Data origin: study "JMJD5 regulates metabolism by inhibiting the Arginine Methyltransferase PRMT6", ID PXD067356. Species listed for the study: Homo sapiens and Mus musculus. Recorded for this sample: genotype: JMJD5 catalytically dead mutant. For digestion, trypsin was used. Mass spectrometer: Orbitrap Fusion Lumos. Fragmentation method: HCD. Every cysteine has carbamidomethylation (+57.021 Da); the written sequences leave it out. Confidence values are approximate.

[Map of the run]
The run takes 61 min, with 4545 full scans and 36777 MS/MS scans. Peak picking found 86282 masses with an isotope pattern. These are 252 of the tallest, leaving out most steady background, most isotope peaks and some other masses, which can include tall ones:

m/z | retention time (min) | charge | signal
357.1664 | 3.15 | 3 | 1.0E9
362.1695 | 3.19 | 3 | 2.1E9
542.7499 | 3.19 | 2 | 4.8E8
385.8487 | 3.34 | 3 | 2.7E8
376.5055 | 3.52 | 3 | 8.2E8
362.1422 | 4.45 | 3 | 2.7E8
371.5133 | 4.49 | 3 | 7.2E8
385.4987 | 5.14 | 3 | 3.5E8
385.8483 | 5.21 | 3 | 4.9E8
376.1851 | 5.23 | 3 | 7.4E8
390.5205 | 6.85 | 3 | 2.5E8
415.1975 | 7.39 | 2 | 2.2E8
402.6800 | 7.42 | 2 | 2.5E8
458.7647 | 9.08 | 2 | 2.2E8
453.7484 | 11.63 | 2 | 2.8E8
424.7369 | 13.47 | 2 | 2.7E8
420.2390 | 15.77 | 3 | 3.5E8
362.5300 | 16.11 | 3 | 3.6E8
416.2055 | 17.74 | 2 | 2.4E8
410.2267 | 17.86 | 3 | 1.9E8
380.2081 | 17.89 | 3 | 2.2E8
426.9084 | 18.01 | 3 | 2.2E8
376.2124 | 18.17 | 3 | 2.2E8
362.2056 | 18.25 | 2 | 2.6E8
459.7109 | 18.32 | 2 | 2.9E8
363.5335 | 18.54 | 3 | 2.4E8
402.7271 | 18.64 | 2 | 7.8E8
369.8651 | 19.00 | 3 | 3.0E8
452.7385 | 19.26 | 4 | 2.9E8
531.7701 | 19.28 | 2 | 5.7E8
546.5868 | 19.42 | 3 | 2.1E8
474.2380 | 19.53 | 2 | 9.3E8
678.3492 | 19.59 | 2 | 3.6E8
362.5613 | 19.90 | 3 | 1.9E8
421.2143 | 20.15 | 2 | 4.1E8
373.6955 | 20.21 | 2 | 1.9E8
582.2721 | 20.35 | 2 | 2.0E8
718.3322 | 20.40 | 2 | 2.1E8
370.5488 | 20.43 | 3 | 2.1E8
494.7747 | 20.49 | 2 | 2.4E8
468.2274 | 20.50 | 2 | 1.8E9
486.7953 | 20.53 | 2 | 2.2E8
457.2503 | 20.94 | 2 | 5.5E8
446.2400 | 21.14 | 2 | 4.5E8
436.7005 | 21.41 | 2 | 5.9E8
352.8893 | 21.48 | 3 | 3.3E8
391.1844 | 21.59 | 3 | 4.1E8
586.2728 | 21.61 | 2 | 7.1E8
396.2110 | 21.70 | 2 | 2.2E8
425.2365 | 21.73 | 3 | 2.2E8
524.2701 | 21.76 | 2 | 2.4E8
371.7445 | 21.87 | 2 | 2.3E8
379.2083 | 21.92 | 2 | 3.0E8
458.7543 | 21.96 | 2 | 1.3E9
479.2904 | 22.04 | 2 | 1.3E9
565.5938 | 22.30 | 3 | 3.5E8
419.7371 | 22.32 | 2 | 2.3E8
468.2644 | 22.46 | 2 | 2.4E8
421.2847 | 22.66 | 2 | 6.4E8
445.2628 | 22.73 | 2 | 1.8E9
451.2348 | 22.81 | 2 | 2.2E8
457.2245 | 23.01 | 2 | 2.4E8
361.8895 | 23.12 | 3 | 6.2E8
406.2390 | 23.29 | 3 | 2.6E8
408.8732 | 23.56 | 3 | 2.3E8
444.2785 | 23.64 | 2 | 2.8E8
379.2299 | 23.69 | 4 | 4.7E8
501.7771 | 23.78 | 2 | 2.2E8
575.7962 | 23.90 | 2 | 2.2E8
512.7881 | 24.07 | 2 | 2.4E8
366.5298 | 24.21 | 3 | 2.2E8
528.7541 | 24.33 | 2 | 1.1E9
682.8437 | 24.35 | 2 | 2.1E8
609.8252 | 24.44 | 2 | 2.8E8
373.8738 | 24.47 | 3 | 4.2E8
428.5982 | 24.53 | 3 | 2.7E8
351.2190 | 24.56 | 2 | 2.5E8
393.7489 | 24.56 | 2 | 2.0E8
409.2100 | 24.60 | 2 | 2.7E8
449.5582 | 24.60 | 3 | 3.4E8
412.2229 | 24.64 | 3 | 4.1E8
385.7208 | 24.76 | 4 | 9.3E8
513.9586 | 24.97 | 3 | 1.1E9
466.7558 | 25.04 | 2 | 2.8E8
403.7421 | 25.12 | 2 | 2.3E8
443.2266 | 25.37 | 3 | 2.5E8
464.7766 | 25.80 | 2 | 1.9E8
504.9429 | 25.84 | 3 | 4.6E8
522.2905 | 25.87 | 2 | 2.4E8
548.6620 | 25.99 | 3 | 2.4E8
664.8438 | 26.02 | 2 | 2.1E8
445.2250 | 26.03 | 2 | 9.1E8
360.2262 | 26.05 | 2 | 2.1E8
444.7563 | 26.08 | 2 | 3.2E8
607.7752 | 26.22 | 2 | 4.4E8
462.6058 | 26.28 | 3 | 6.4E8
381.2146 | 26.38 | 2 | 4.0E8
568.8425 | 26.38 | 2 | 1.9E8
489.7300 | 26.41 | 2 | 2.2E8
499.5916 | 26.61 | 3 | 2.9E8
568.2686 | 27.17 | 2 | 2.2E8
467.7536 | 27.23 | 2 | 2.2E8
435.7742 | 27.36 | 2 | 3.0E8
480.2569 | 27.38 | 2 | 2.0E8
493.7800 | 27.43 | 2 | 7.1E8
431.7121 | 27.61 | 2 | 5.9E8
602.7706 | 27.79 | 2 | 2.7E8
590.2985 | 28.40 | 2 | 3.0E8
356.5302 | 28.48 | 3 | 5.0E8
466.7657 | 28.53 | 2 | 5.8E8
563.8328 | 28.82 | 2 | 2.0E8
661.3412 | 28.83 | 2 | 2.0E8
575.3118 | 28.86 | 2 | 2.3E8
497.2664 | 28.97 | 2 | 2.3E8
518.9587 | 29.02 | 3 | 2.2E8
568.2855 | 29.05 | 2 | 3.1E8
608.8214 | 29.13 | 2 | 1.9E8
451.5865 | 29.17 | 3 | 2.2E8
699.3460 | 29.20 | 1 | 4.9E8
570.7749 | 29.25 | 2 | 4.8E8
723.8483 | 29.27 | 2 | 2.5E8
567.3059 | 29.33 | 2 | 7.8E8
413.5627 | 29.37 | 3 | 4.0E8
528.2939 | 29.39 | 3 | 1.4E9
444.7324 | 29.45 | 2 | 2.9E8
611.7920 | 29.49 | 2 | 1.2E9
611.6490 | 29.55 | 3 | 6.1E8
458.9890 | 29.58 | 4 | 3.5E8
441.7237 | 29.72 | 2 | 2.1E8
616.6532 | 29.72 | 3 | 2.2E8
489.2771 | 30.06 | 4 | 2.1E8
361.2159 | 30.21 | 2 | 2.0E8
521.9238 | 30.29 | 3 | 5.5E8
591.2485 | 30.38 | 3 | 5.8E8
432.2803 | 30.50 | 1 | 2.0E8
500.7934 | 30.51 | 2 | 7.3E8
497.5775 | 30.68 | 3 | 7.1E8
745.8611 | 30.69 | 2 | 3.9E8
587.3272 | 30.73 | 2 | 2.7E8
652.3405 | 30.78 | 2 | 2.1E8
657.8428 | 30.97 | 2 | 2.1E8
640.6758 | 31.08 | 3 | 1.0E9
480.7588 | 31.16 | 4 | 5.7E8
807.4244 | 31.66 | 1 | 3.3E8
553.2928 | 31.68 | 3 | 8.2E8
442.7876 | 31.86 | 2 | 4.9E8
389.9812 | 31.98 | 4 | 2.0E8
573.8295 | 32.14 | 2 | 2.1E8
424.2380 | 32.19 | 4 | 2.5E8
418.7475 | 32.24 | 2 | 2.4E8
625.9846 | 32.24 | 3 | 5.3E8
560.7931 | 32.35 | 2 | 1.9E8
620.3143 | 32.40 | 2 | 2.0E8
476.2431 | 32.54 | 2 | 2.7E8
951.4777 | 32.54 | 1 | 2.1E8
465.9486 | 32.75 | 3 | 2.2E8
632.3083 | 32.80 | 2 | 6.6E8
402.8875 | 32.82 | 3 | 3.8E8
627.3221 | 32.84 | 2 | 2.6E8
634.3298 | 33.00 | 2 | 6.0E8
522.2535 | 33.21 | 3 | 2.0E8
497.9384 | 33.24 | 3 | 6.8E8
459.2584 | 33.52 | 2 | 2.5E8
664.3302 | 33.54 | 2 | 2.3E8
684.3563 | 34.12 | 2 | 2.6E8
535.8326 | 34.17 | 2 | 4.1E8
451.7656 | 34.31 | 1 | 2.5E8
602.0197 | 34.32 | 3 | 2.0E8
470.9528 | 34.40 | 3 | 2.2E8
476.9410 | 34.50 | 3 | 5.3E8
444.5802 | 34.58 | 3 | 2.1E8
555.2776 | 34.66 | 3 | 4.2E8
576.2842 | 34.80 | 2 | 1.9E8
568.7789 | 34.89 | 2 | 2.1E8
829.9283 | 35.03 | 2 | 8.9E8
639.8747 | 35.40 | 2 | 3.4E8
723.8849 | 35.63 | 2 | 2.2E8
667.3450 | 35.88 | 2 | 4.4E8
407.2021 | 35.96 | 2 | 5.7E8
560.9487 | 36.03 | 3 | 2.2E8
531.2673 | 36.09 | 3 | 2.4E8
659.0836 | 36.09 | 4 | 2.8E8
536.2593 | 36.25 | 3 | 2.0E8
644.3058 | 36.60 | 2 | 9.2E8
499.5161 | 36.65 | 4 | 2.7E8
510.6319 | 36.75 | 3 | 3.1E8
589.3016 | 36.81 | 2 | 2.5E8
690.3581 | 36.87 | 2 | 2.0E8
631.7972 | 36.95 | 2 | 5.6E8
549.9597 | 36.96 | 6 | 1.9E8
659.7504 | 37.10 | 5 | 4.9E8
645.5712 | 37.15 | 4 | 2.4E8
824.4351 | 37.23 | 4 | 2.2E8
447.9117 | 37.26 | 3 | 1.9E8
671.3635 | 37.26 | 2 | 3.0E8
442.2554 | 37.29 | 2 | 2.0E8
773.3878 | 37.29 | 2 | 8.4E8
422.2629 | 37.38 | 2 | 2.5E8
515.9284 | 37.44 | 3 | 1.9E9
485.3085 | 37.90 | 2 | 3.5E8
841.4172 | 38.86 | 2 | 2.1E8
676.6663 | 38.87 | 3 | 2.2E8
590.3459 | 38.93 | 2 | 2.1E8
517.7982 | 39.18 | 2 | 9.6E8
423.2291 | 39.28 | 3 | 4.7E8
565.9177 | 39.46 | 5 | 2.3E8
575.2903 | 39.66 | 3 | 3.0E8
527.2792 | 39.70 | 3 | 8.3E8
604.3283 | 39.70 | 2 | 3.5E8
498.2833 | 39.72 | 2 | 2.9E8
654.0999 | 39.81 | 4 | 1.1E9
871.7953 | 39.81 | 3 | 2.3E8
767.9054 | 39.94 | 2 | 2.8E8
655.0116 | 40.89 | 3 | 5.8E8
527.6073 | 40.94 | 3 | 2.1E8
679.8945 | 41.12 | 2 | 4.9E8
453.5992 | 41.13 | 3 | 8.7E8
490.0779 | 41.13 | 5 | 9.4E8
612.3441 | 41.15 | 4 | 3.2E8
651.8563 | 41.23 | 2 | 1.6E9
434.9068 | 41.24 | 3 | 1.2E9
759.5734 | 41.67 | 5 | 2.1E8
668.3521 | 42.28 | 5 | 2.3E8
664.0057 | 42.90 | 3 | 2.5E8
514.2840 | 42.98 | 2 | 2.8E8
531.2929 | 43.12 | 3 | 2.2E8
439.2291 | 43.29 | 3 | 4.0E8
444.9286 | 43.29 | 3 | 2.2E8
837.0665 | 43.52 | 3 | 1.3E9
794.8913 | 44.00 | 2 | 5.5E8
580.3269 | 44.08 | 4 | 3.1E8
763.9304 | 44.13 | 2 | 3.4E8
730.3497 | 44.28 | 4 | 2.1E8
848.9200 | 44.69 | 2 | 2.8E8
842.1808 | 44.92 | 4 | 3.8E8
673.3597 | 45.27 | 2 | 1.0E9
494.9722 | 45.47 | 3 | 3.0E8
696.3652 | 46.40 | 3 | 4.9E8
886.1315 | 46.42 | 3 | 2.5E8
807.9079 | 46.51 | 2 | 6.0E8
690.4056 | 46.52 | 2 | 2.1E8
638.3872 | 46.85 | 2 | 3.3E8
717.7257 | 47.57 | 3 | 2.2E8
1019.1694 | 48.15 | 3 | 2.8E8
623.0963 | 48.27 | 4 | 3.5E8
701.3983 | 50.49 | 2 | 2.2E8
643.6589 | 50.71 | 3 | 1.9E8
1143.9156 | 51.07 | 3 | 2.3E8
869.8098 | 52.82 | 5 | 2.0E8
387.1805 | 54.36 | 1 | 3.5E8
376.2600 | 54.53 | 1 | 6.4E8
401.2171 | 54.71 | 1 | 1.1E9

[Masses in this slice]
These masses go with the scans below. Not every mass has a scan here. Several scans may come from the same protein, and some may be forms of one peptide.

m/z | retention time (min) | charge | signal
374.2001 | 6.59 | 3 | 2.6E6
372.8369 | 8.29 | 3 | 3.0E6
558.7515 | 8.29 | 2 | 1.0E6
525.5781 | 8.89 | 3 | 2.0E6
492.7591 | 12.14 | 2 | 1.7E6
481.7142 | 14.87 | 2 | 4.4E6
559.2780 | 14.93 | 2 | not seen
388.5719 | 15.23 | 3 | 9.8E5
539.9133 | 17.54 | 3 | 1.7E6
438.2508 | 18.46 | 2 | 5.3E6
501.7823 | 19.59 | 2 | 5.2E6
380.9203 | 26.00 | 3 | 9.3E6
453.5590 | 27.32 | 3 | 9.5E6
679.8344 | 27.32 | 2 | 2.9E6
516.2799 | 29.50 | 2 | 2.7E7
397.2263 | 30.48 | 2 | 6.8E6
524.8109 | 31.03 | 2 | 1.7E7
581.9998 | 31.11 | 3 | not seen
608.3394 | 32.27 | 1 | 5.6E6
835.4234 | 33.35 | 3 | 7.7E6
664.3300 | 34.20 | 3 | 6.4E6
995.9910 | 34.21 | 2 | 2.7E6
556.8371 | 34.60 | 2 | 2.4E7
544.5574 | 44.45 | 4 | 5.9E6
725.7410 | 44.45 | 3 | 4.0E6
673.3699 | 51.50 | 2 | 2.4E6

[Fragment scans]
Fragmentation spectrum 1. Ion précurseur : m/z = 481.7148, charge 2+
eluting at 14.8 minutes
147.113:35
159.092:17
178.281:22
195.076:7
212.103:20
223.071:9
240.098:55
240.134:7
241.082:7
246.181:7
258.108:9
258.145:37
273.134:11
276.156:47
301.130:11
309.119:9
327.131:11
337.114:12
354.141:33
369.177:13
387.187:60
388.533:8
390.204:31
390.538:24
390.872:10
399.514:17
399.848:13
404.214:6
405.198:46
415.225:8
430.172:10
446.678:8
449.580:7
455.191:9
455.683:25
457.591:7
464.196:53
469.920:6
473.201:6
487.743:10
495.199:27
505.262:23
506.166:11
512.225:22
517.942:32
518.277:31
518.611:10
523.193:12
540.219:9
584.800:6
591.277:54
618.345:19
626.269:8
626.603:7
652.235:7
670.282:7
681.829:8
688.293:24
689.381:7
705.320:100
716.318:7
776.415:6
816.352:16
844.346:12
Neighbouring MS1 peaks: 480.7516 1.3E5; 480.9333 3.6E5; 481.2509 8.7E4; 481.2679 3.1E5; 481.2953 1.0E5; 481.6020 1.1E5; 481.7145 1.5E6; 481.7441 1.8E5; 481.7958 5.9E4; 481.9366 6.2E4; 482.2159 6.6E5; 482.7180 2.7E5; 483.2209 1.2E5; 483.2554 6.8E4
Potential peptides:
- EQNWEEK, confident
Protein: Spindle and centriole-associated protein 1 (SPICE1, Q8N0Z3)
Peak identities: y1 +K (147.113) | y2 +E (276.156) | y3 +E (405.198) | y4 +W (591.277) | y5 +N (705.320) | b2 +EQ (258.108) | y2-18 (258.145) | y3-18 (387.187) | y5-17 (688.293) | y6-17 (816.352) | b2-18 (240.098) | b2-17 (241.082) | b3-18 (354.141) | b4-18 (540.219) | prec-17^2 (473.201) | int(NW-28) (273.134) | int(NW) (301.130) | int(NWE) (430.172) | immonium W (159.092)

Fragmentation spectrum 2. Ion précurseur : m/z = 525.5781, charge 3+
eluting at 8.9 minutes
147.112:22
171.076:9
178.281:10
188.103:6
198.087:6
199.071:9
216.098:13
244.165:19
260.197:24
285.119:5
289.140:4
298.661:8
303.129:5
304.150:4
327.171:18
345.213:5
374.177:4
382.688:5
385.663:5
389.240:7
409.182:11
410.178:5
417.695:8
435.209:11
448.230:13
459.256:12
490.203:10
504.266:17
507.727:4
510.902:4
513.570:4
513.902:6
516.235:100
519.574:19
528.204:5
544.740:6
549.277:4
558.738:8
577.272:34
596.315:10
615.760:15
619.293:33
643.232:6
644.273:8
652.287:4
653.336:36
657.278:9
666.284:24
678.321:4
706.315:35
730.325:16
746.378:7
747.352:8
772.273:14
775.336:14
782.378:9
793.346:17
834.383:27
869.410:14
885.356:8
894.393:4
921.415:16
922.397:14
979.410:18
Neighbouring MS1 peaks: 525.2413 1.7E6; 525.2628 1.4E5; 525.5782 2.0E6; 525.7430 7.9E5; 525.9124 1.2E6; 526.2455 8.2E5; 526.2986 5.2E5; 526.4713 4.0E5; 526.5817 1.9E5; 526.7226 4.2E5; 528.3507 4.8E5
Potential peptides:
- ARGYEESEGHNTPK, confident
Protein: MORC family CW-type zinc finger protein 4 (MORC4, Q8TE76)
Peak identities: y1 +K (147.112) | y2 +P (244.165) | y3 +T (345.213) | y4 +N (459.256) | y5 +H (596.315) | y5^2 (298.661) | y6 +G (653.336) | y6^2 (327.171) | y7 +E (782.378) | y8 +S (869.410) | y8^2 (435.209) | b4 (448.230) | b5 +E (577.272) | b5^2 (289.140) | b6 +E (706.315) | b7 +S (793.346) | b8 +E (922.397) | b9 +G (979.410) | b10^2 +H (558.738) | b11^2 +N (615.760) | b12^2 +T (666.284) | y7-18^2 (382.688) | b7-18 (775.336) | b12-18^2 (657.278) | a5 (549.277) | a6 (678.321) | a8 (894.393) | prec-18^3 (519.574) | int(NT-28) (188.103) | int(NT-18) (198.087) | int(NT) (216.098) | int(GHNT) (410.178)

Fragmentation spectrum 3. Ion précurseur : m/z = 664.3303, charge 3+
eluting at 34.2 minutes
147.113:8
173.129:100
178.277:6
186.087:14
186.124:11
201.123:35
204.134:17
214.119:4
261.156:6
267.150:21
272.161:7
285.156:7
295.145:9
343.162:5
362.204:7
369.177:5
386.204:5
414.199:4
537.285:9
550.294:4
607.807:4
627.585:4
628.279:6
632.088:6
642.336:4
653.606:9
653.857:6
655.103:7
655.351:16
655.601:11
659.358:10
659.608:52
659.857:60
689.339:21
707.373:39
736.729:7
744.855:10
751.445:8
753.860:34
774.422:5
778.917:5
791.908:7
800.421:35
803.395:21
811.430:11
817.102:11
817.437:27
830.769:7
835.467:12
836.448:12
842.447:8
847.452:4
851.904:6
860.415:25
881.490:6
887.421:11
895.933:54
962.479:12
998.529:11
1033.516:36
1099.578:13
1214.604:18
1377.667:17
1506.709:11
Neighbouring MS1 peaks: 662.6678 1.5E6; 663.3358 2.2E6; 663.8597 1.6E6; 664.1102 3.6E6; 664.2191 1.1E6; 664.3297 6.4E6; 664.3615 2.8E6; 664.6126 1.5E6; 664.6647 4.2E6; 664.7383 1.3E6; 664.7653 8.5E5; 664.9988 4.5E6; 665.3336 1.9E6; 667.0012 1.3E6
Potential peptides:
- SLANVEYDTYKPTFTNK, confident
Protein: MORC family CW-type zinc finger protein 4 (MORC4, Q8TE76)
Peak identities: y1 +K (147.113) | y2 +N (261.156) | y3 +T (362.204) | y6 +PTF (707.373) | y7 +K (835.467) | y8 +Y (998.529) | y9 +T (1099.578) | y9^2 (550.294) | y10 +D (1214.604) | y10^2 (607.807) | y11 +Y (1377.667) | y11^2 (689.339) | y12 +E (1506.709) | y12^2 (753.860) | y13^2 +V (803.395) | y14^2 +N (860.415) | y15^2 +A (895.933) | b2 +SL (201.123) | b3 +A (272.161) | b4 +N (386.204) | y12-18^2 (744.855) | y14-17^2 (851.904) | y15-17^2 (887.421) | b4-17 (369.177) | a2 (173.129) | int(AN) (186.087) | int(NV-28) (186.124) | int(NV) (214.119) | int(ANV) (285.156) | int(NVE) (343.162) | int(ANVE) (414.199)

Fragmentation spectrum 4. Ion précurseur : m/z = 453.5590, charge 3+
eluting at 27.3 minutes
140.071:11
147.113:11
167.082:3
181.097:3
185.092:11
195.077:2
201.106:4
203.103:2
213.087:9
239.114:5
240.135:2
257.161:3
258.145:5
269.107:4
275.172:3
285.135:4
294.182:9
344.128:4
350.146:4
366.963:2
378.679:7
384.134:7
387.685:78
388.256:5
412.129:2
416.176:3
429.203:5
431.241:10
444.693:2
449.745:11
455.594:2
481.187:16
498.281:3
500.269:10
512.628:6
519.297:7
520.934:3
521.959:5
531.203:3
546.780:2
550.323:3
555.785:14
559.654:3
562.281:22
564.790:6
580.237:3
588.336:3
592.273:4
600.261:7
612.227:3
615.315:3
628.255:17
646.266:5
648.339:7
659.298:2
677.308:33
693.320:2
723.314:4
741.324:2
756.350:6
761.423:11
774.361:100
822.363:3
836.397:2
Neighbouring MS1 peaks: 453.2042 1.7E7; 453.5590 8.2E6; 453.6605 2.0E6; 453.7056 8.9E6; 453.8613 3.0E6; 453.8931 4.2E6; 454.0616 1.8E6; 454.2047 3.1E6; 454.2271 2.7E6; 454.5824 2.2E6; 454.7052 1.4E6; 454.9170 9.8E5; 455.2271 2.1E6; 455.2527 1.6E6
Potential peptides:
- ETETHLEMLQK, confident
Protein: MORC family CW-type zinc finger protein 4 (MORC4, Q8TE76)
Peak identities: y1 +K (147.113) | y2 +Q (275.172) | y3 +L (388.256) | y4 +M (519.297) | y5 +E (648.339) | y6 +L (761.423) | y7^2 +H (449.745) | y8^2 +T (500.269) | y9^2 +E (564.790) | y10^2 +T (615.315) | y2-18 (257.161) | y2-17 (258.145) | y9-18^2 (555.785) | b2-18 (213.087) | b5-18 (580.237) | b6-18 (693.320) | b7-18 (822.363) | a2 (203.103)
Likely also present: MPDMHFK [z=2] - y2 (294.182) | b3 (344.128) | y3 (431.241) | y4 (562.281) | b5 (612.227) | y5 (677.308) | y6 (774.361)

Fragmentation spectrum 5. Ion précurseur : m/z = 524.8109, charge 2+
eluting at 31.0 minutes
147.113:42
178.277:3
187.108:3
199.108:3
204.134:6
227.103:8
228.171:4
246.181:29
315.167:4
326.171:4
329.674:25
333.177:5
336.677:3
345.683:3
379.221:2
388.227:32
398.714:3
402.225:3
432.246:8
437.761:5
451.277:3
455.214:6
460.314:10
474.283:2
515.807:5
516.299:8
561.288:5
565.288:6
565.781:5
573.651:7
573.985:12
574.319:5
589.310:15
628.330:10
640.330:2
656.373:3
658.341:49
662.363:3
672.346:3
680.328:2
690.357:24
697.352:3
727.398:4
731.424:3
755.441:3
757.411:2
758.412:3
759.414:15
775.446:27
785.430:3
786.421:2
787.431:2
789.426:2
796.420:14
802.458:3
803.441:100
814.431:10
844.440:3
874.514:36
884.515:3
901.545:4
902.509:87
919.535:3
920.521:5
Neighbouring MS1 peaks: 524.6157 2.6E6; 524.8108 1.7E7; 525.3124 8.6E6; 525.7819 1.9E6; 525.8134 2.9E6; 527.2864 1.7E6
Potential peptides:
- FGLRDTIVK, confident
Protein: Type II inositol 1,4,5-trisphosphate 5-phosphatase (INPP5B, P32019)
Peak identities: y1 +K (147.113) | y2 +V (246.181) | y4 +TI (460.314) | y8 (901.545) | y8^2 (451.277) | b4 (474.283) | b5 +D (589.310) | b6 +T (690.357) | b6^2 (345.683) | b7 +I (803.441) | b7^2 (402.225) | b8 +V (902.509) | y2-18 (228.171) | b6-18 (672.346) | b6-18^2 (336.677) | b7-18 (785.430) | b7-17 (786.421) | a6 (662.363) | a7 (775.446) | a8 (874.514) | prec-18^2 (515.807) | prec-17^2 (516.299)
Likely also present: IKGDVDVSVPEVEGK [z=3] - y2 (204.134) | y3 (333.177) | y4 (432.246) | y5 (561.288) | b6 (628.330) | y6 (658.341) | b7 (727.398) | y7 (757.411) | b8 (814.431) | y8 (844.440)

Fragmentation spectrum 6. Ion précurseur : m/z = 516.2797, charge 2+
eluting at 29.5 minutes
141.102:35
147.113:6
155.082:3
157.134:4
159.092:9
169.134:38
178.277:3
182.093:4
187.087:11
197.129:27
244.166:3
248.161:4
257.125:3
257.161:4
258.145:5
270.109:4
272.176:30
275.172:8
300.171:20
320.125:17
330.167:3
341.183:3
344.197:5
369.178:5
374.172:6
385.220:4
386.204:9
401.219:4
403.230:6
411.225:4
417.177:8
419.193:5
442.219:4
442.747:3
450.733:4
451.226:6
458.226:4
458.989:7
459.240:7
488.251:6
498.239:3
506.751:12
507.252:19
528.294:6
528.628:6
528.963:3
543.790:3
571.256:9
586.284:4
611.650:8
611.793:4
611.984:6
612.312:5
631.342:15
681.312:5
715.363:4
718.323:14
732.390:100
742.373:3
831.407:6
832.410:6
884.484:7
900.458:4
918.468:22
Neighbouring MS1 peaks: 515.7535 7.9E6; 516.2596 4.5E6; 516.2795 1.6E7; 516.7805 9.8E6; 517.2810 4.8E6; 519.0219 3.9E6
Potential peptides:
- LWTDIQQK, confident
Protein: Spindle and centriole-associated protein 1 (SPICE1, Q8N0Z3)
Peak identities: y1 +K (147.113) | y2 +Q (275.172) | y3 +Q (403.230) | y5 +DI (631.342) | y6 +T (732.390) | y7 +W (918.468) | b2 +LW (300.171) | b3 +T (401.219) | y2-18 (257.161) | y2-17 (258.145) | y3-18 (385.220) | y3-17 (386.204) | y6-17 (715.363) | y7-18 (900.458) | y7-18^2 (450.733) | y7-17^2 (451.226) | b4-18 (498.239) | a2 (272.176) | int(QQ) (257.125) | int(TDI) (330.167) | int(TDIQ) (458.226) | immonium W (159.092)
Likely also present: QAIFCYTK [z=2] - y2 (248.161) | y3 (411.225) | y4 (571.256) | y5 (718.323) | y6 (831.407)

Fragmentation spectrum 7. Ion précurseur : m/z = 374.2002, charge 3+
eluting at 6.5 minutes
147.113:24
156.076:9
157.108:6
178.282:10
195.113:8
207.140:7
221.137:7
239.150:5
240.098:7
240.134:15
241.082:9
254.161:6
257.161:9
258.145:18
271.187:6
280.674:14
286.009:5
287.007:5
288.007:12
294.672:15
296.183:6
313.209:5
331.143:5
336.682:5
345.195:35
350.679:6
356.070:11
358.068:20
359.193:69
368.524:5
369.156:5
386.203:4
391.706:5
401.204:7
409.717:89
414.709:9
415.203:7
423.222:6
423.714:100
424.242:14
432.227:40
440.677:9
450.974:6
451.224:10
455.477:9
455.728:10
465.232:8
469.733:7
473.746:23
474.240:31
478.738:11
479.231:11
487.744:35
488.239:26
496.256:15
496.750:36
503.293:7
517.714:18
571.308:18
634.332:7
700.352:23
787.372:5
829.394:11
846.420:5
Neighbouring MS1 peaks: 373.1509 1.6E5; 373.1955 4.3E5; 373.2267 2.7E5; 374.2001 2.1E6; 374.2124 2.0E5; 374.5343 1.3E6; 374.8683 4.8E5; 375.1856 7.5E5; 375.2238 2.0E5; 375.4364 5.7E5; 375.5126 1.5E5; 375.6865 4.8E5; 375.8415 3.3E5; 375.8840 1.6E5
Potential peptides:
- RRQFEEQK, confident
Protein: Synergin gamma (SYNRG, Q9UMZ2)
Peak identities: y1 +K (147.113) | b2 +RR (313.209) | b2^2 (157.108) | b3^2 +Q (221.137) | b4^2 +F (294.672) | b5^2 +E (359.193) | b6 +E (846.420) | b6^2 (423.714) | b7^2 +Q (487.744) | y2-18 (257.161) | y2-17 (258.145) | y3-18 (386.203) | b2-17 (296.183) | b3-17 (424.242) | b4-17 (571.308) | b5-17 (700.352) | b5-17^2 (350.679) | b6-17 (829.394) | b6-18^2 (414.709) | b6-17^2 (415.203) | b7-18^2 (478.738) | b7-17^2 (479.231) | prec-17^3 (368.524)

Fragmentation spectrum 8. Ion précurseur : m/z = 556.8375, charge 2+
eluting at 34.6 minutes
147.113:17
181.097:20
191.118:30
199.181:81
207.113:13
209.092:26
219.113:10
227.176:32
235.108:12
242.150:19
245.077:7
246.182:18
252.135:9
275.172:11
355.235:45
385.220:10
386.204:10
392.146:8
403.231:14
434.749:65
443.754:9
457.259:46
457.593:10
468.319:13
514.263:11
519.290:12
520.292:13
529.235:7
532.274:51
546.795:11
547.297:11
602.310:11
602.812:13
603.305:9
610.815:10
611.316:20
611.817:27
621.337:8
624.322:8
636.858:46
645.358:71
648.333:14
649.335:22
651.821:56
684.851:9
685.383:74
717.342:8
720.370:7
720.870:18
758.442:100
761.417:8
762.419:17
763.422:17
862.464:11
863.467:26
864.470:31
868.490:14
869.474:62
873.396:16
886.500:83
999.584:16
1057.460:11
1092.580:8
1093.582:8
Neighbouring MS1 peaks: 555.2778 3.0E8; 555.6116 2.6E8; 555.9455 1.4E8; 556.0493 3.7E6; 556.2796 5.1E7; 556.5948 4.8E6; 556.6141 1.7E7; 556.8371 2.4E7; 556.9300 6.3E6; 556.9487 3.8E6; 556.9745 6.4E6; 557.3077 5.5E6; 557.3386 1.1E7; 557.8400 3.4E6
Potential peptides:
- LLQLIEQQK, confident
Protein: Spindle and centriole-associated protein 1 (SPICE1, Q8N0Z3)
Peak identities: y1 +K (147.113) | y2 +Q (275.172) | y3 +Q (403.231) | y4 +E (532.274) | y5 +I (645.358) | y6 +L (758.442) | y7 +Q (886.500) | y7^2 (443.754) | y8 +L (999.584) | b2 +LL (227.176) | b3 +Q (355.235) | b4 +L (468.319) | y3-18 (385.220) | y3-17 (386.204) | y4-18 (514.263) | y7-18 (868.490) | y7-17 (869.474) | y7-18^2 (434.749) | a2 (199.181) | int(LQ) (242.150)
Likely also present: EPAFEDITLESERK [z=3] - y4 (519.290) | y5 (648.333) | y6 (761.417) | y7 (862.464)

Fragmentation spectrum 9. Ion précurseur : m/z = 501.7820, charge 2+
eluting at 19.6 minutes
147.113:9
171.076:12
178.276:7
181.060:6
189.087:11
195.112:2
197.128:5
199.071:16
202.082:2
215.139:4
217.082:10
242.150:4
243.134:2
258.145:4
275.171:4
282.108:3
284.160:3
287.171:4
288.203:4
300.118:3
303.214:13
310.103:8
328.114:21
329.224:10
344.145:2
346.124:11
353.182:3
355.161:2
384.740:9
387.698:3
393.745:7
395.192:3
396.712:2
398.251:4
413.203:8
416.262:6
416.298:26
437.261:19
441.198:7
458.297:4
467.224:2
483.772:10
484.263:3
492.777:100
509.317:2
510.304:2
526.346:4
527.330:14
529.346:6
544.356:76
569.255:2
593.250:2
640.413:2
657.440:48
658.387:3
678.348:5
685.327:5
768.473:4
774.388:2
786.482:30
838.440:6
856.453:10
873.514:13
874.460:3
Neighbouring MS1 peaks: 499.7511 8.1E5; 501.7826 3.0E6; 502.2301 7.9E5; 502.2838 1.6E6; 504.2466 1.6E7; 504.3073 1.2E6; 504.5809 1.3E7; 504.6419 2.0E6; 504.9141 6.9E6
Potential peptides:
- ESEIQLRK, confident
Protein: Spindle and centriole-associated protein 1 (SPICE1, Q8N0Z3)
Peak identities: y1 +K (147.113) | y2 +R (303.214) | y3 +L (416.298) | y4 +Q (544.356) | y5 +I (657.440) | y5^2 (329.224) | y6 +E (786.482) | y6^2 (393.745) | y7 +S (873.514) | y7^2 (437.261) | b2 +ES (217.082) | b3 +E (346.124) | b7 (856.453) | y4-18 (526.346) | y4-17 (527.330) | y5-17 (640.413) | y6-18 (768.473) | y6-18^2 (384.740) | b2-18 (199.071) | b3-18 (328.114) | b4-18 (441.198) | b5-18 (569.255) | b7-18 (838.440) | a2 (189.087) | prec-18^2 (492.777) | int(EI-28) (215.139) | int(IQ) (242.150) | int(EI) (243.134) | int(QLR) (398.251)

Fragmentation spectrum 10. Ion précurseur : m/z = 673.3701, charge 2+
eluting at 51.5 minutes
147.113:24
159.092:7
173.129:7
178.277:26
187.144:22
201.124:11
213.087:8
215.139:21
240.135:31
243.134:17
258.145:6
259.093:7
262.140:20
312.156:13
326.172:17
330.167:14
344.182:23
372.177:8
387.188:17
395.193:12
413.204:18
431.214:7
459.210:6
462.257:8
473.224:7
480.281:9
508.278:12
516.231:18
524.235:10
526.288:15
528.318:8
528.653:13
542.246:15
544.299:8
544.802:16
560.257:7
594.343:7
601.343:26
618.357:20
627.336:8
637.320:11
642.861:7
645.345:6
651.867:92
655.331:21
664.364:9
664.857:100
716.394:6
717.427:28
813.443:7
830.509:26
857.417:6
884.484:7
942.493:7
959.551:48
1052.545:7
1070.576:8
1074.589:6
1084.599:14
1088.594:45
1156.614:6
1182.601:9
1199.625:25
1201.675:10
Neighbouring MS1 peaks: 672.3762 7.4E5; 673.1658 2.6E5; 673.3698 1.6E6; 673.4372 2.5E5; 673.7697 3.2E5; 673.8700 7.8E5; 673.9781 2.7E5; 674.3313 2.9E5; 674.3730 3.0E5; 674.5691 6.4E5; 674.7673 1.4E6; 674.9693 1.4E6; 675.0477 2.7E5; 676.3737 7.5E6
Potential peptides:
- (carb)-TLEEIVRSLDK, fairly confident
Protein: Type II inositol 1,4,5-trisphosphate 5-phosphatase (INPP5B, P32019)
Peak identities: y1 +K (147.113) | y2 +D (262.140) | y4 +SL (462.257) | y5 +R (618.357) | y6 +V (717.427) | y7 +I (830.509) | y8 +E (959.551) | y8^2 (480.281) | y9 +E (1088.594) | y9^2 (544.802) | y10 +L (1201.675) | y10^2 (601.343) | b2 +(carb)-TL (258.145) | b3 +E (387.188) | b4 +E (516.231) | b7 +IVR (884.484) | b9 +SL (1084.599) | b10 +D (1199.625) | y9-18 (1070.576) | b2-18 (240.135) | b10-17 (1182.601) | prec-18^2 (664.364) | prec-17^2 (664.857) | int(SL-28) (173.129) | int(SL) (201.124) | int(LE-28) (215.139) | int(LE) (243.134) | int(EE) (259.093) | int(LEE) (372.177)

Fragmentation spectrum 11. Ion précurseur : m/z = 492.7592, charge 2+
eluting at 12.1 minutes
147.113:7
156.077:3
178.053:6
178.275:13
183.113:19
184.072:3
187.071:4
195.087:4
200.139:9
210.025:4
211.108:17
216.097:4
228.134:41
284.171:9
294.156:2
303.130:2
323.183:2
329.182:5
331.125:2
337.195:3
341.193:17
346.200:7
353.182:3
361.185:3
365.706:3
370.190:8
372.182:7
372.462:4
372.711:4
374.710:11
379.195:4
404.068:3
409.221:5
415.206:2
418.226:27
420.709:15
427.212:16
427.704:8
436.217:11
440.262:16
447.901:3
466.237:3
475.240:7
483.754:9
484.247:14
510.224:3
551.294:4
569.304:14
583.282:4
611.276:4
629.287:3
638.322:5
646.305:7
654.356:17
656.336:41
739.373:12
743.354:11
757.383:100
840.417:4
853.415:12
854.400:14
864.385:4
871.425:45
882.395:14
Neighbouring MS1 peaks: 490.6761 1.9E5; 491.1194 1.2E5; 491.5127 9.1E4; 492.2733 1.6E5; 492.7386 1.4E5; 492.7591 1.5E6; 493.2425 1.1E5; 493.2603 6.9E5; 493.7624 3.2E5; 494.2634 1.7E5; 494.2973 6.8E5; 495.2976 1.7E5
Potential peptides:
- LNTSEVGHK, confident
Protein: Synergin gamma (SYNRG, Q9UMZ2)
Peak identities: y1 +K (147.113) | y2 +H (284.171) | y3 +G (341.193) | y4 +V (440.262) | y5 +E (569.304) | y6 +S (656.336) | y7 +T (757.383) | y7^2 (379.195) | y8 +N (871.425) | y8^2 (436.217) | b2 +LN (228.134) | b3 +T (329.182) | y3-18 (323.183) | y5-18 (551.294) | y6-18 (638.322) | y7-18 (739.373) | y7-18^2 (370.190) | y8-18 (853.415) | y8-17 (854.400) | y8-18^2 (427.212) | y8-17^2 (427.704) | b2-17 (211.108) | a2 (200.139) | prec-18^2 (483.754) | prec-17^2 (484.247) | int(GH) (195.087) | int(NT) (216.097) | int(VGH) (294.156) | int(NTS) (303.130)

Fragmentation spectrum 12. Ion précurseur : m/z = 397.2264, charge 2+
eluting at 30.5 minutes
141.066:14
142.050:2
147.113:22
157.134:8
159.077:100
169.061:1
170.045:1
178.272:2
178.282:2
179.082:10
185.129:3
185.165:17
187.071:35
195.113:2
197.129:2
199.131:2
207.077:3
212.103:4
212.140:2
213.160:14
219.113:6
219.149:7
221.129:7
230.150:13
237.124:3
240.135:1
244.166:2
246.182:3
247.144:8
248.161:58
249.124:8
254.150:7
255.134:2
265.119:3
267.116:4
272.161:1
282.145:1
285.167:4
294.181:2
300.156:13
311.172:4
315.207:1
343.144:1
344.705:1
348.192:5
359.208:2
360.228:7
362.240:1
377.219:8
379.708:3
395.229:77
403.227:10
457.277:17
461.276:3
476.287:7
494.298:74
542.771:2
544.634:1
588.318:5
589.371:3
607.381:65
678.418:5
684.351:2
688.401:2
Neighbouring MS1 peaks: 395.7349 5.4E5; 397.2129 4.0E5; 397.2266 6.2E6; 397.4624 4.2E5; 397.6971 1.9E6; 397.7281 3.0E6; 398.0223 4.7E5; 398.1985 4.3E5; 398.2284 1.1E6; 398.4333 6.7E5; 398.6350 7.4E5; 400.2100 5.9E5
Potential peptides:
- DALVFTK, fairly confident
Protein: MORC family CW-type zinc finger protein 4 (MORC4, Q8TE76) (or a close relative)
Peak identities: y1 +K (147.113) | y2 +T (248.161) | y3 +F (395.229) | y4 +V (494.298) | y5 +L (607.381) | y6 +A (678.418) | b2 +DA (187.071) | b3 +L (300.156) | y2-18 (230.150) | y3-18 (377.219) | y4-18 (476.287) | y5-18 (589.371) | b2-18 (169.061) | b3-18 (282.145) | a2 (159.077) | a3 (272.161) | int(AL-28) (157.134) | int(AL) (185.129) | int(LV-28) (185.165) | int(LV) (213.160) | int(VF-28) (219.149) | int(FT-28) (221.129) | int(VF) (247.144) | int(FT) (249.124) | int(VFT) (348.192) | int(LVF) (360.228) | int(LVFT) (461.276)

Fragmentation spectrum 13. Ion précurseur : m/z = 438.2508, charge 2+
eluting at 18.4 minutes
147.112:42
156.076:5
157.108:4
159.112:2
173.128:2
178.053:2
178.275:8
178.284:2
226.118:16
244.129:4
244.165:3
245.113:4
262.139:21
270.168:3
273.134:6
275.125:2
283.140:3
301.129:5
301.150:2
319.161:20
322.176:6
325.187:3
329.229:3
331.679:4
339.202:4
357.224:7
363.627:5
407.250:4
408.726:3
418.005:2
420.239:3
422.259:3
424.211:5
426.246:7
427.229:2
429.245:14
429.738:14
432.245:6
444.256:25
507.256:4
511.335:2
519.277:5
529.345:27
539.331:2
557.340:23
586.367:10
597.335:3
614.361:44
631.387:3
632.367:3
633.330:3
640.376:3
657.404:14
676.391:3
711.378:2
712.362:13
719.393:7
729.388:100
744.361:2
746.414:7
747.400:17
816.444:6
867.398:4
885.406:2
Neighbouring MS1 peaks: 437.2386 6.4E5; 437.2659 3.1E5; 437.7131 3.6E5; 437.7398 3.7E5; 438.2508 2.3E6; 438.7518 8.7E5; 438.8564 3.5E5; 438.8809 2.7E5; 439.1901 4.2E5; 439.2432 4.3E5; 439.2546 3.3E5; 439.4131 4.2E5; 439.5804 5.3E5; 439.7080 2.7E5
Potential peptides:
- RSLSLGDK, confident
Protein: Synergin gamma (SYNRG, Q9UMZ2)
Peak identities: y1 +K (147.112) | y2 +D (262.139) | y3 +G (319.161) | y4 +L (432.245) | y5 +S (519.277) | y6 +L (632.367) | y7 +S (719.393) | b3 +RSL (357.224) | b4 +S (444.256) | b5 +L (557.340) | b6 +G (614.361) | b7 +D (729.388) | y2-18 (244.129) | y2-17 (245.113) | y3-18 (301.150) | b4-18 (426.246) | b4-17 (427.229) | b5-18 (539.331) | b5-18^2 (270.168) | b6-17 (597.335) | b7-18 (711.378) | b7-17 (712.362) | a3 (329.229) | a5 (529.345) | a6 (586.367) | prec-18^2 (429.245) | prec-17^2 (429.738)

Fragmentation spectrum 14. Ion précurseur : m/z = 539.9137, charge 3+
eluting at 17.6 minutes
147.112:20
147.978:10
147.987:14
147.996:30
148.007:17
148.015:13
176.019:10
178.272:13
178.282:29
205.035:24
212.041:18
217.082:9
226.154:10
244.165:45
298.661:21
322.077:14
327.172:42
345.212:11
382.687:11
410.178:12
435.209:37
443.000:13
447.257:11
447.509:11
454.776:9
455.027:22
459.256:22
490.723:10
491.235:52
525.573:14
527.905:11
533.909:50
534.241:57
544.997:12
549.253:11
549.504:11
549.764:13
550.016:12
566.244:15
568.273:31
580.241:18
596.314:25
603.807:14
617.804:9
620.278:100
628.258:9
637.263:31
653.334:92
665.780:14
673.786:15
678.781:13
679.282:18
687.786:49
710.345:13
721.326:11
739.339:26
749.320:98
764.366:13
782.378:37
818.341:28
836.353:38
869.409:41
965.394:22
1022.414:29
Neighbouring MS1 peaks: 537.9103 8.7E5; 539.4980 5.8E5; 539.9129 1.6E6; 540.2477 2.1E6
Compared with scan 2, the neutral mass is about 43.01 Da heavier. Recurring here: scan 2's y4, y5, y5^2, y6, y6^2, y7, y8 and y8^2. Moved by the same mass: that scan's b4 to 491.235, b5 to 620.278, b6 to 749.320, b7 to 836.353, b8 to 965.394.
Potential peptides:
- (carb)-ARGYEESEGHNTPK, leaning
Protein: MORC family CW-type zinc finger protein 4 (MORC4, Q8TE76), if the peptide is right
Peak identities: y1 +K (147.112) | y2 +P (244.165) | y3 +T (345.212) | y4 +N (459.256) | y5 +H (596.314) | y5^2 (298.661) | y6 +G (653.334) | y6^2 (327.172) | y7 +E (782.378) | y8 +S (869.409) | y8^2 (435.209) | b4 (491.235) | b5 +E (620.278) | b6 +E (749.320) | b7 +S (836.353) | b8 +E (965.394) | b9 +G (1022.414) | b10^2 +H (580.241) | b11^2 +N (637.263) | b12^2 +T (687.786) | y2-18 (226.154) | y7-18 (764.366) | y7-18^2 (382.687) | y9-18^2 (490.723) | y12-17^2 (665.780) | b7-18 (818.341) | b11-18^2 (628.258) | b12-18^2 (678.781) | a6 (721.326) | prec-18^3 (533.909) | prec-17^3 (534.241) | int(ES) (217.082) | int(GHNT) (410.178) | b12-18^2 M+1 (679.282)

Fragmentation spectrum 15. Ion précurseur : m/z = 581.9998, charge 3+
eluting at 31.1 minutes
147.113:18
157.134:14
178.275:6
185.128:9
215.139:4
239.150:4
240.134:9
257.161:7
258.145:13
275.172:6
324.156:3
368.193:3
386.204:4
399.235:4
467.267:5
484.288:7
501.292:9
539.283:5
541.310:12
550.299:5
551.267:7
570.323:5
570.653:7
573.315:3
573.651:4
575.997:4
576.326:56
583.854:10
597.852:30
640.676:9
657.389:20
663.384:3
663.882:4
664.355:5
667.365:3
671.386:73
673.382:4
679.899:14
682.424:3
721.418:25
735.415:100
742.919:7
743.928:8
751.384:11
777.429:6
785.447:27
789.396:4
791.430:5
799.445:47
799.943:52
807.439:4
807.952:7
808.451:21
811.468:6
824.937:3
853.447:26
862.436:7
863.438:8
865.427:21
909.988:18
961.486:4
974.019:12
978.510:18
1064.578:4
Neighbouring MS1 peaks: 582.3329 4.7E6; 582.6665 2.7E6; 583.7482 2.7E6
Potential peptides:
- LERVLAERNLFQQK, confident
Protein: MORC family CW-type zinc finger protein 4 (MORC4, Q8TE76)
Peak identities: y1 +K (147.113) | y2 +Q (275.172) | y4 +FQ (550.299) | y5 +L (663.384) | y6 +N (777.429) | y7^2 +R (467.267) | y11^2 (673.382) | y12^3 +R (501.292) | b3 +LER (399.235) | b6 +VLA (682.424) | b7 +E (811.468) | b8^2 +R (484.288) | b9^2 +N (541.310) | b10^2 +L (597.852) | b11^2 +F (671.386) | b12^2 +Q (735.415) | b13^2 +Q (799.445) | y2-18 (257.161) | y2-17 (258.145) | y3-17 (386.204) | y12-17^2 (742.919) | y13-17^2 (807.439) | b9-17 (1064.578) | a2 (215.139) | prec-18^3 (575.997) | prec-17^3 (576.326) | int(LA-28) (157.134) | int(LA) (185.128) | b13^2 M+1 (799.943)

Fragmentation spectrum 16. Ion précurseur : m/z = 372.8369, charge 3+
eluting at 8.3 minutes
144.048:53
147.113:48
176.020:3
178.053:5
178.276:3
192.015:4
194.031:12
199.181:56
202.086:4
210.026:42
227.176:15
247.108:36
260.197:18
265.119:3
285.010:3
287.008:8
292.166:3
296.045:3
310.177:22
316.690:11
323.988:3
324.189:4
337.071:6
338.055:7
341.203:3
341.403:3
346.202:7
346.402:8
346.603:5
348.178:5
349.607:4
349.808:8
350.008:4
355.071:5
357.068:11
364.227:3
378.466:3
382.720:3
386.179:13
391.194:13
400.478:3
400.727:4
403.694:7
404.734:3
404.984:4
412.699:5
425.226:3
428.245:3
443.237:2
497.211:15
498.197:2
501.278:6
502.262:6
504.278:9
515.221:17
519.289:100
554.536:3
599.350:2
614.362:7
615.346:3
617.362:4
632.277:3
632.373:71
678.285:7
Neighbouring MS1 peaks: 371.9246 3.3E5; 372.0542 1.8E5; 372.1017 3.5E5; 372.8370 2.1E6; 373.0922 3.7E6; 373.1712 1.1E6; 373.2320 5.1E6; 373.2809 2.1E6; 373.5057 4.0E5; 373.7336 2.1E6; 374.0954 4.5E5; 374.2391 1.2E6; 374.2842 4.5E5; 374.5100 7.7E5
Potential peptides:
- EYENRDYK, fairly confident
Protein: Synergin gamma (SYNRG, Q9UMZ2)
Peak identities: y1 +K (147.113) | y2 +Y (310.177) | y5^2 +NRD (348.178) | y6^2 +E (412.699) | y2-18 (292.166) | y6-18^2 (403.694) | a2 (265.119)

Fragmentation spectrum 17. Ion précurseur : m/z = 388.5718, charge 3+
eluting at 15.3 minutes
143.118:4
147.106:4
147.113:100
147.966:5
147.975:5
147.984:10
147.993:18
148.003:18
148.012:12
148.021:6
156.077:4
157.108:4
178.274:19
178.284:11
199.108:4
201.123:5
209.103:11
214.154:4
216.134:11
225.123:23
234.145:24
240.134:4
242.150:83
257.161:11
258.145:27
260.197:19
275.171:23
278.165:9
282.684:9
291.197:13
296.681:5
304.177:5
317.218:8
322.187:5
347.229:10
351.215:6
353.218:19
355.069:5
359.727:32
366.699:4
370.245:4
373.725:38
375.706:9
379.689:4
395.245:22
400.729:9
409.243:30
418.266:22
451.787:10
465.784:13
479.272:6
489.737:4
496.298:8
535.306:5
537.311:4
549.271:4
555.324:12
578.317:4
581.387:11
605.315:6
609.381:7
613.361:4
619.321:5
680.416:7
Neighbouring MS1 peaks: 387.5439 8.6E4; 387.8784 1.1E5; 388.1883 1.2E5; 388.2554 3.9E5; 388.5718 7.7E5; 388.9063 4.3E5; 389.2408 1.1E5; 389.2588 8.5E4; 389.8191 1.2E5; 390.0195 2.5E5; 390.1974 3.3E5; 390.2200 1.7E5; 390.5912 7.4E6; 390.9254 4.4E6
Potential peptides:
- RKPNLHALSK, confident
Protein: Spindle and centriole-associated protein 1 (SPICE1, Q8N0Z3)
Peak identities: y1 +K (147.113) | y2 +S (234.145) | y3 +L (347.229) | y4 +A (418.266) | y5 +H (555.324) | y5^2 (278.165) | b4 (496.298) | b5 +L (609.381) | b6^2 +H (373.725) | b7^2 +A (409.243) | b8^2 +L (465.784) | y2-18 (216.134) | y4-17^2 (201.123) | y5-18 (537.311) | b4-17 (479.272) | b5-17^2 (296.681) | b7-17^2 (400.729) | a5 (581.387) | int(LHA) (322.187)

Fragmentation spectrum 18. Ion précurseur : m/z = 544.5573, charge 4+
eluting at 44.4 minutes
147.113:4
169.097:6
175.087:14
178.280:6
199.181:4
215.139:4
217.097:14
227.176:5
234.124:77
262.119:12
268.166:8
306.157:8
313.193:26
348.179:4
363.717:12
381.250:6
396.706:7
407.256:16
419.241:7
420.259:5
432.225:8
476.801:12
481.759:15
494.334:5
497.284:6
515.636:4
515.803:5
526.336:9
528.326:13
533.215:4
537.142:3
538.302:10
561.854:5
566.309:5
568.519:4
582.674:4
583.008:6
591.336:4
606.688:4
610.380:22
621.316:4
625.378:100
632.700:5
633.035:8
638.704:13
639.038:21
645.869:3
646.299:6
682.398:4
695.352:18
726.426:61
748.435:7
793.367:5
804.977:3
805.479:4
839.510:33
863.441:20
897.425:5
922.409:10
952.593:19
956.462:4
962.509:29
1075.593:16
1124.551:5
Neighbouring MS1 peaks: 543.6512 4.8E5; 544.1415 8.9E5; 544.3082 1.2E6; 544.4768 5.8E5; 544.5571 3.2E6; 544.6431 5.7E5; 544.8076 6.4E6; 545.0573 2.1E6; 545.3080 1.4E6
Potential peptides:
- NFPAHIFEPAVLLTPPRQK, confident
Protein: Spindle and centriole-associated protein 1 (SPICE1, Q8N0Z3)
Peak identities: y1 +K (147.113) | y4 +PRQ (528.326) | y5 +P (625.378) | y5^2 (313.193) | y6 +T (726.426) | y6^2 (363.717) | y7 +L (839.510) | y7^2 (420.259) | y8 +L (952.593) | y8^2 (476.801) | y9^2 +V (526.336) | y10^2 +A (561.854) | y11^2 +P (610.380) | y11^3 (407.256) | y13^2 +FE (748.435) | y14^2 +I (804.977) | y15^3 +H (582.674) | y17^3 +PA (638.704) | b2 +NF (262.119) | b8 (956.462) | b10 +PA (1124.551) | a2 (234.124) | int(PA) (169.097) | int(LL-28) (199.181) | int(LT) (215.139) | int(LL) (227.176) | int(PAV) (268.166) | int(PAH) (306.157) | int(PAVL) (381.250) | int(PAHI) (419.241) | int(PAVLL) (494.334) | int(PAHIF) (566.309) | int(PAHIFE) (695.352) | y15^3 M+1 (583.008) | y17^3 M+1 (639.038) | y14^2 M+1 (805.479)

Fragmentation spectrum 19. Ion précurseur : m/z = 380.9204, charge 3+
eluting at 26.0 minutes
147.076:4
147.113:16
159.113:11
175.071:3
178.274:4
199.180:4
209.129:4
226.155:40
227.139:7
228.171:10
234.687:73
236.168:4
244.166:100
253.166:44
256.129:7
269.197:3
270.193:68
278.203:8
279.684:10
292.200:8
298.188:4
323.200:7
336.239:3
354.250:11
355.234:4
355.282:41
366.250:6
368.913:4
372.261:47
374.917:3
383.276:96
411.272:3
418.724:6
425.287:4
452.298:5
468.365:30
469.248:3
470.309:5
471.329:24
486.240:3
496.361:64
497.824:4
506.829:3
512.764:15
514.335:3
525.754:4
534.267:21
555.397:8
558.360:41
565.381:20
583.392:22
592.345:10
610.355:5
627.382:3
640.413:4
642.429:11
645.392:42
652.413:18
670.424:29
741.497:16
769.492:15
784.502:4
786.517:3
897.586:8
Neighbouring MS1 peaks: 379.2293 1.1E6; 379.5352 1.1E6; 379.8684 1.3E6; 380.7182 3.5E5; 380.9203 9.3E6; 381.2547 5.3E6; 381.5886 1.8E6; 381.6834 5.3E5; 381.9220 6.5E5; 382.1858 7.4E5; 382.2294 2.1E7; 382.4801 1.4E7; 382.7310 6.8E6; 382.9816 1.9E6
Potential peptides:
- LRLLSSVKPK, confident
Protein: Synergin gamma (SYNRG, Q9UMZ2)
Peak identities: y1 +K (147.113) | y2 +P (244.166) | y3 +K (372.261) | y4 +V (471.329) | y4^2 (236.168) | y5 +S (558.360) | y5^2 (279.684) | y6 +S (645.392) | y6^2 (323.200) | y9^2 +RLL (514.335) | b2 +LR (270.193) | b3 +L (383.276) | b4 +L (496.361) | b5 +S (583.392) | b5^2 (292.200) | b6 +S (670.424) | b7 +V (769.492) | b8 +K (897.586) | b9^2 +P (497.824) | y2-18 (226.155) | y2-17 (227.139) | y3-18 (354.250) | y3-17 (355.234) | y6-18 (627.382) | b2-17 (253.166) | b3-17 (366.250) | b5-18 (565.381) | b6-18 (652.413) | a3 (355.282) | a4 (468.365) | a5 (555.397) | a6 (642.429) | a7 (741.497) | prec-18^3 (374.917) | int(SS-28) (147.076) | int(SS) (175.071) | int(VK) (228.171) | int(RLLS) (470.309)

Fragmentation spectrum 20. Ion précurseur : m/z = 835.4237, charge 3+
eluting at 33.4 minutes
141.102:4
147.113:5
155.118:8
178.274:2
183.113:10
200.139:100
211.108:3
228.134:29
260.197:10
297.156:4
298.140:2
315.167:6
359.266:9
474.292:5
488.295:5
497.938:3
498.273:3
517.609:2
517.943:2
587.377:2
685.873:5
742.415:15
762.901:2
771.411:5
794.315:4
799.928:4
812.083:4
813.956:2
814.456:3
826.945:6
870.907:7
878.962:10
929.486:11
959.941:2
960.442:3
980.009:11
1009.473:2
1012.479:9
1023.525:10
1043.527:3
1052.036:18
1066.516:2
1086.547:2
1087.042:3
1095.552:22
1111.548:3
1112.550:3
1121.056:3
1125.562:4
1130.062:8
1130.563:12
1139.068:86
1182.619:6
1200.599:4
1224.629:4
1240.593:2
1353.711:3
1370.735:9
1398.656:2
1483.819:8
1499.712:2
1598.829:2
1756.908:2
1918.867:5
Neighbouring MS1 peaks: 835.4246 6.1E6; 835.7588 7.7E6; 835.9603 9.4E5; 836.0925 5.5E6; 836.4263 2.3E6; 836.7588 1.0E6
Potential peptides:
- NISSGSTTSADLPNRTNSNLDVLK, confident
Protein: Spindle and centriole-associated protein 1 (SPICE1, Q8N0Z3)
Peak identities: y1 +K (147.113) | y2 +L (260.197) | y3 +V (359.266) | y4 +D (474.292) | y5 +L (587.377) | y12 (1370.735) | y12^2 (685.873) | y13 +L (1483.819) | y13^2 (742.415) | y14^2 +D (799.928) | y16 +SA (1756.908) | y16^2 (878.962) | y17^2 +T (929.486) | y18^2 +T (980.009) | y19^2 +S (1023.525) | y20^2 +G (1052.036) | y21^2 +S (1095.552) | y22^2 +S (1139.068) | b2 +NI (228.134) | b3 +S (315.167) | y12-17 (1353.711) | y20-17^2 (1043.527) | y21-18^2 (1086.547) | y21-17^2 (1087.042) | y22-18^2 (1130.062) | y22-17^2 (1130.563) | b2-17 (211.108) | b3-18 (297.156) | b3-17 (298.140) | a2 (200.139)

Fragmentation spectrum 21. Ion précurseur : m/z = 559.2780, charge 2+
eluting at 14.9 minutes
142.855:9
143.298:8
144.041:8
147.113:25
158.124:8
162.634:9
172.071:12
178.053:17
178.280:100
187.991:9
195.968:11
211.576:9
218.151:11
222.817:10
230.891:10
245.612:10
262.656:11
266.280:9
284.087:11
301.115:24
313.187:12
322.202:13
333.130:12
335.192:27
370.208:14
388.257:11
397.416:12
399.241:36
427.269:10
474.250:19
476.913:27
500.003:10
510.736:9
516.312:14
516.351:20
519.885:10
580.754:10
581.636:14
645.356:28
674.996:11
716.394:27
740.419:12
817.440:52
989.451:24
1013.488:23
Potential peptides:
- NGETAEQLQK, confident
Protein: Protein mono-ADP-ribosyltransferase PARP4 (PARP4, Q9UKK3)
Peak identities: y1 +K (147.113) | y3 +LQ (388.257) | y4 +Q (516.312) | y5 +E (645.356) | y6 +A (716.394) | y7 +T (817.440) | b2 +NG (172.071) | b3 +E (301.115) | b3-17 (284.087) | int(QLQ) (370.208)

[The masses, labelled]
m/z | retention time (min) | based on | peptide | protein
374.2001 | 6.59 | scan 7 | RRQFEEQK | SYNRG
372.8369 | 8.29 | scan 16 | EYENRDYK | SYNRG
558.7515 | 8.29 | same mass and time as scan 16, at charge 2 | EYENRDYK | SYNRG
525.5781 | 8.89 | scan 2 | ARGYEESEGHNTPK | MORC4
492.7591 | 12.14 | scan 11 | LNTSEVGHK | SYNRG
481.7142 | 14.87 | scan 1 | EQNWEEK | SPICE1
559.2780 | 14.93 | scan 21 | NGETAEQLQK | PARP4
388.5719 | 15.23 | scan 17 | RKPNLHALSK | SPICE1
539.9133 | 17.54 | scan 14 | (carb)-ARGYEESEGHNTPK (uncertain) | MORC4, if the peptide is right
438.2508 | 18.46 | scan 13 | RSLSLGDK | SYNRG
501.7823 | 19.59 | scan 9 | ESEIQLRK | SPICE1
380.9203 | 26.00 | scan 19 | LRLLSSVKPK | SYNRG
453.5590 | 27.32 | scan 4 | ETETHLEMLQK | MORC4
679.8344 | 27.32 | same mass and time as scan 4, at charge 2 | ETETHLEMLQK | MORC4
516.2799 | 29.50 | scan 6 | LWTDIQQK | SPICE1
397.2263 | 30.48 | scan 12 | DALVFTK | MORC4 (or a close relative)
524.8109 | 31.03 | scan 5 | FGLRDTIVK | INPP5B
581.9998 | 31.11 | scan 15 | LERVLAERNLFQQK | MORC4
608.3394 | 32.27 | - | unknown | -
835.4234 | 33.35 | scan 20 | NISSGSTTSADLPNRTNSNLDVLK | SPICE1
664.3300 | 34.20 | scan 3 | SLANVEYDTYKPTFTNK | MORC4
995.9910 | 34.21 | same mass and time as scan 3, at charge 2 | SLANVEYDTYKPTFTNK | MORC4
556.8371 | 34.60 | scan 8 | LLQLIEQQK | SPICE1
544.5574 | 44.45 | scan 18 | NFPAHIFEPAVLLTPPRQK | SPICE1
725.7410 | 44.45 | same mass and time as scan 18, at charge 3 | NFPAHIFEPAVLLTPPRQK | SPICE1
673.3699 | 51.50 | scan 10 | (carb)-TLEEIVRSLDK | INPP5B

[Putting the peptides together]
- Scans 1, 6, 8, 9, 17, 18 and 20: 7 peptides of Spindle and centriole-associated protein 1 (SPICE1, Q8N0Z3). These scans cover residues 220-227, 299-308, 312-335, 385-392, 524-542, 576-582 and 745-753 of its 855 residues.
- Scans 2, 3, 4, 12 and 15: 5 peptides of MORC family CW-type zinc finger protein 4 (MORC4, Q8TE76). These scans cover residues 135-141, 298-314, 749-762, 779-792 and 862-872 of its 937 residues. 1 of the peptides could also come from a close relative. Scan 14 may belong here too.
- Scans 5 and 10: 2 peptides of Type II inositol 1,4,5-trisphosphate 5-phosphatase (INPP5B, P32019). These scans cover residues 321-329 and 651-661 of its 993 residues.
- Scans 7, 11, 13, 16 and 19: 5 peptides of Synergin gamma (SYNRG, Q9UMZ2). These scans cover residues 140-147, 150-159, 220-228, 979-986 and 1072-1079 of its 1314 residues.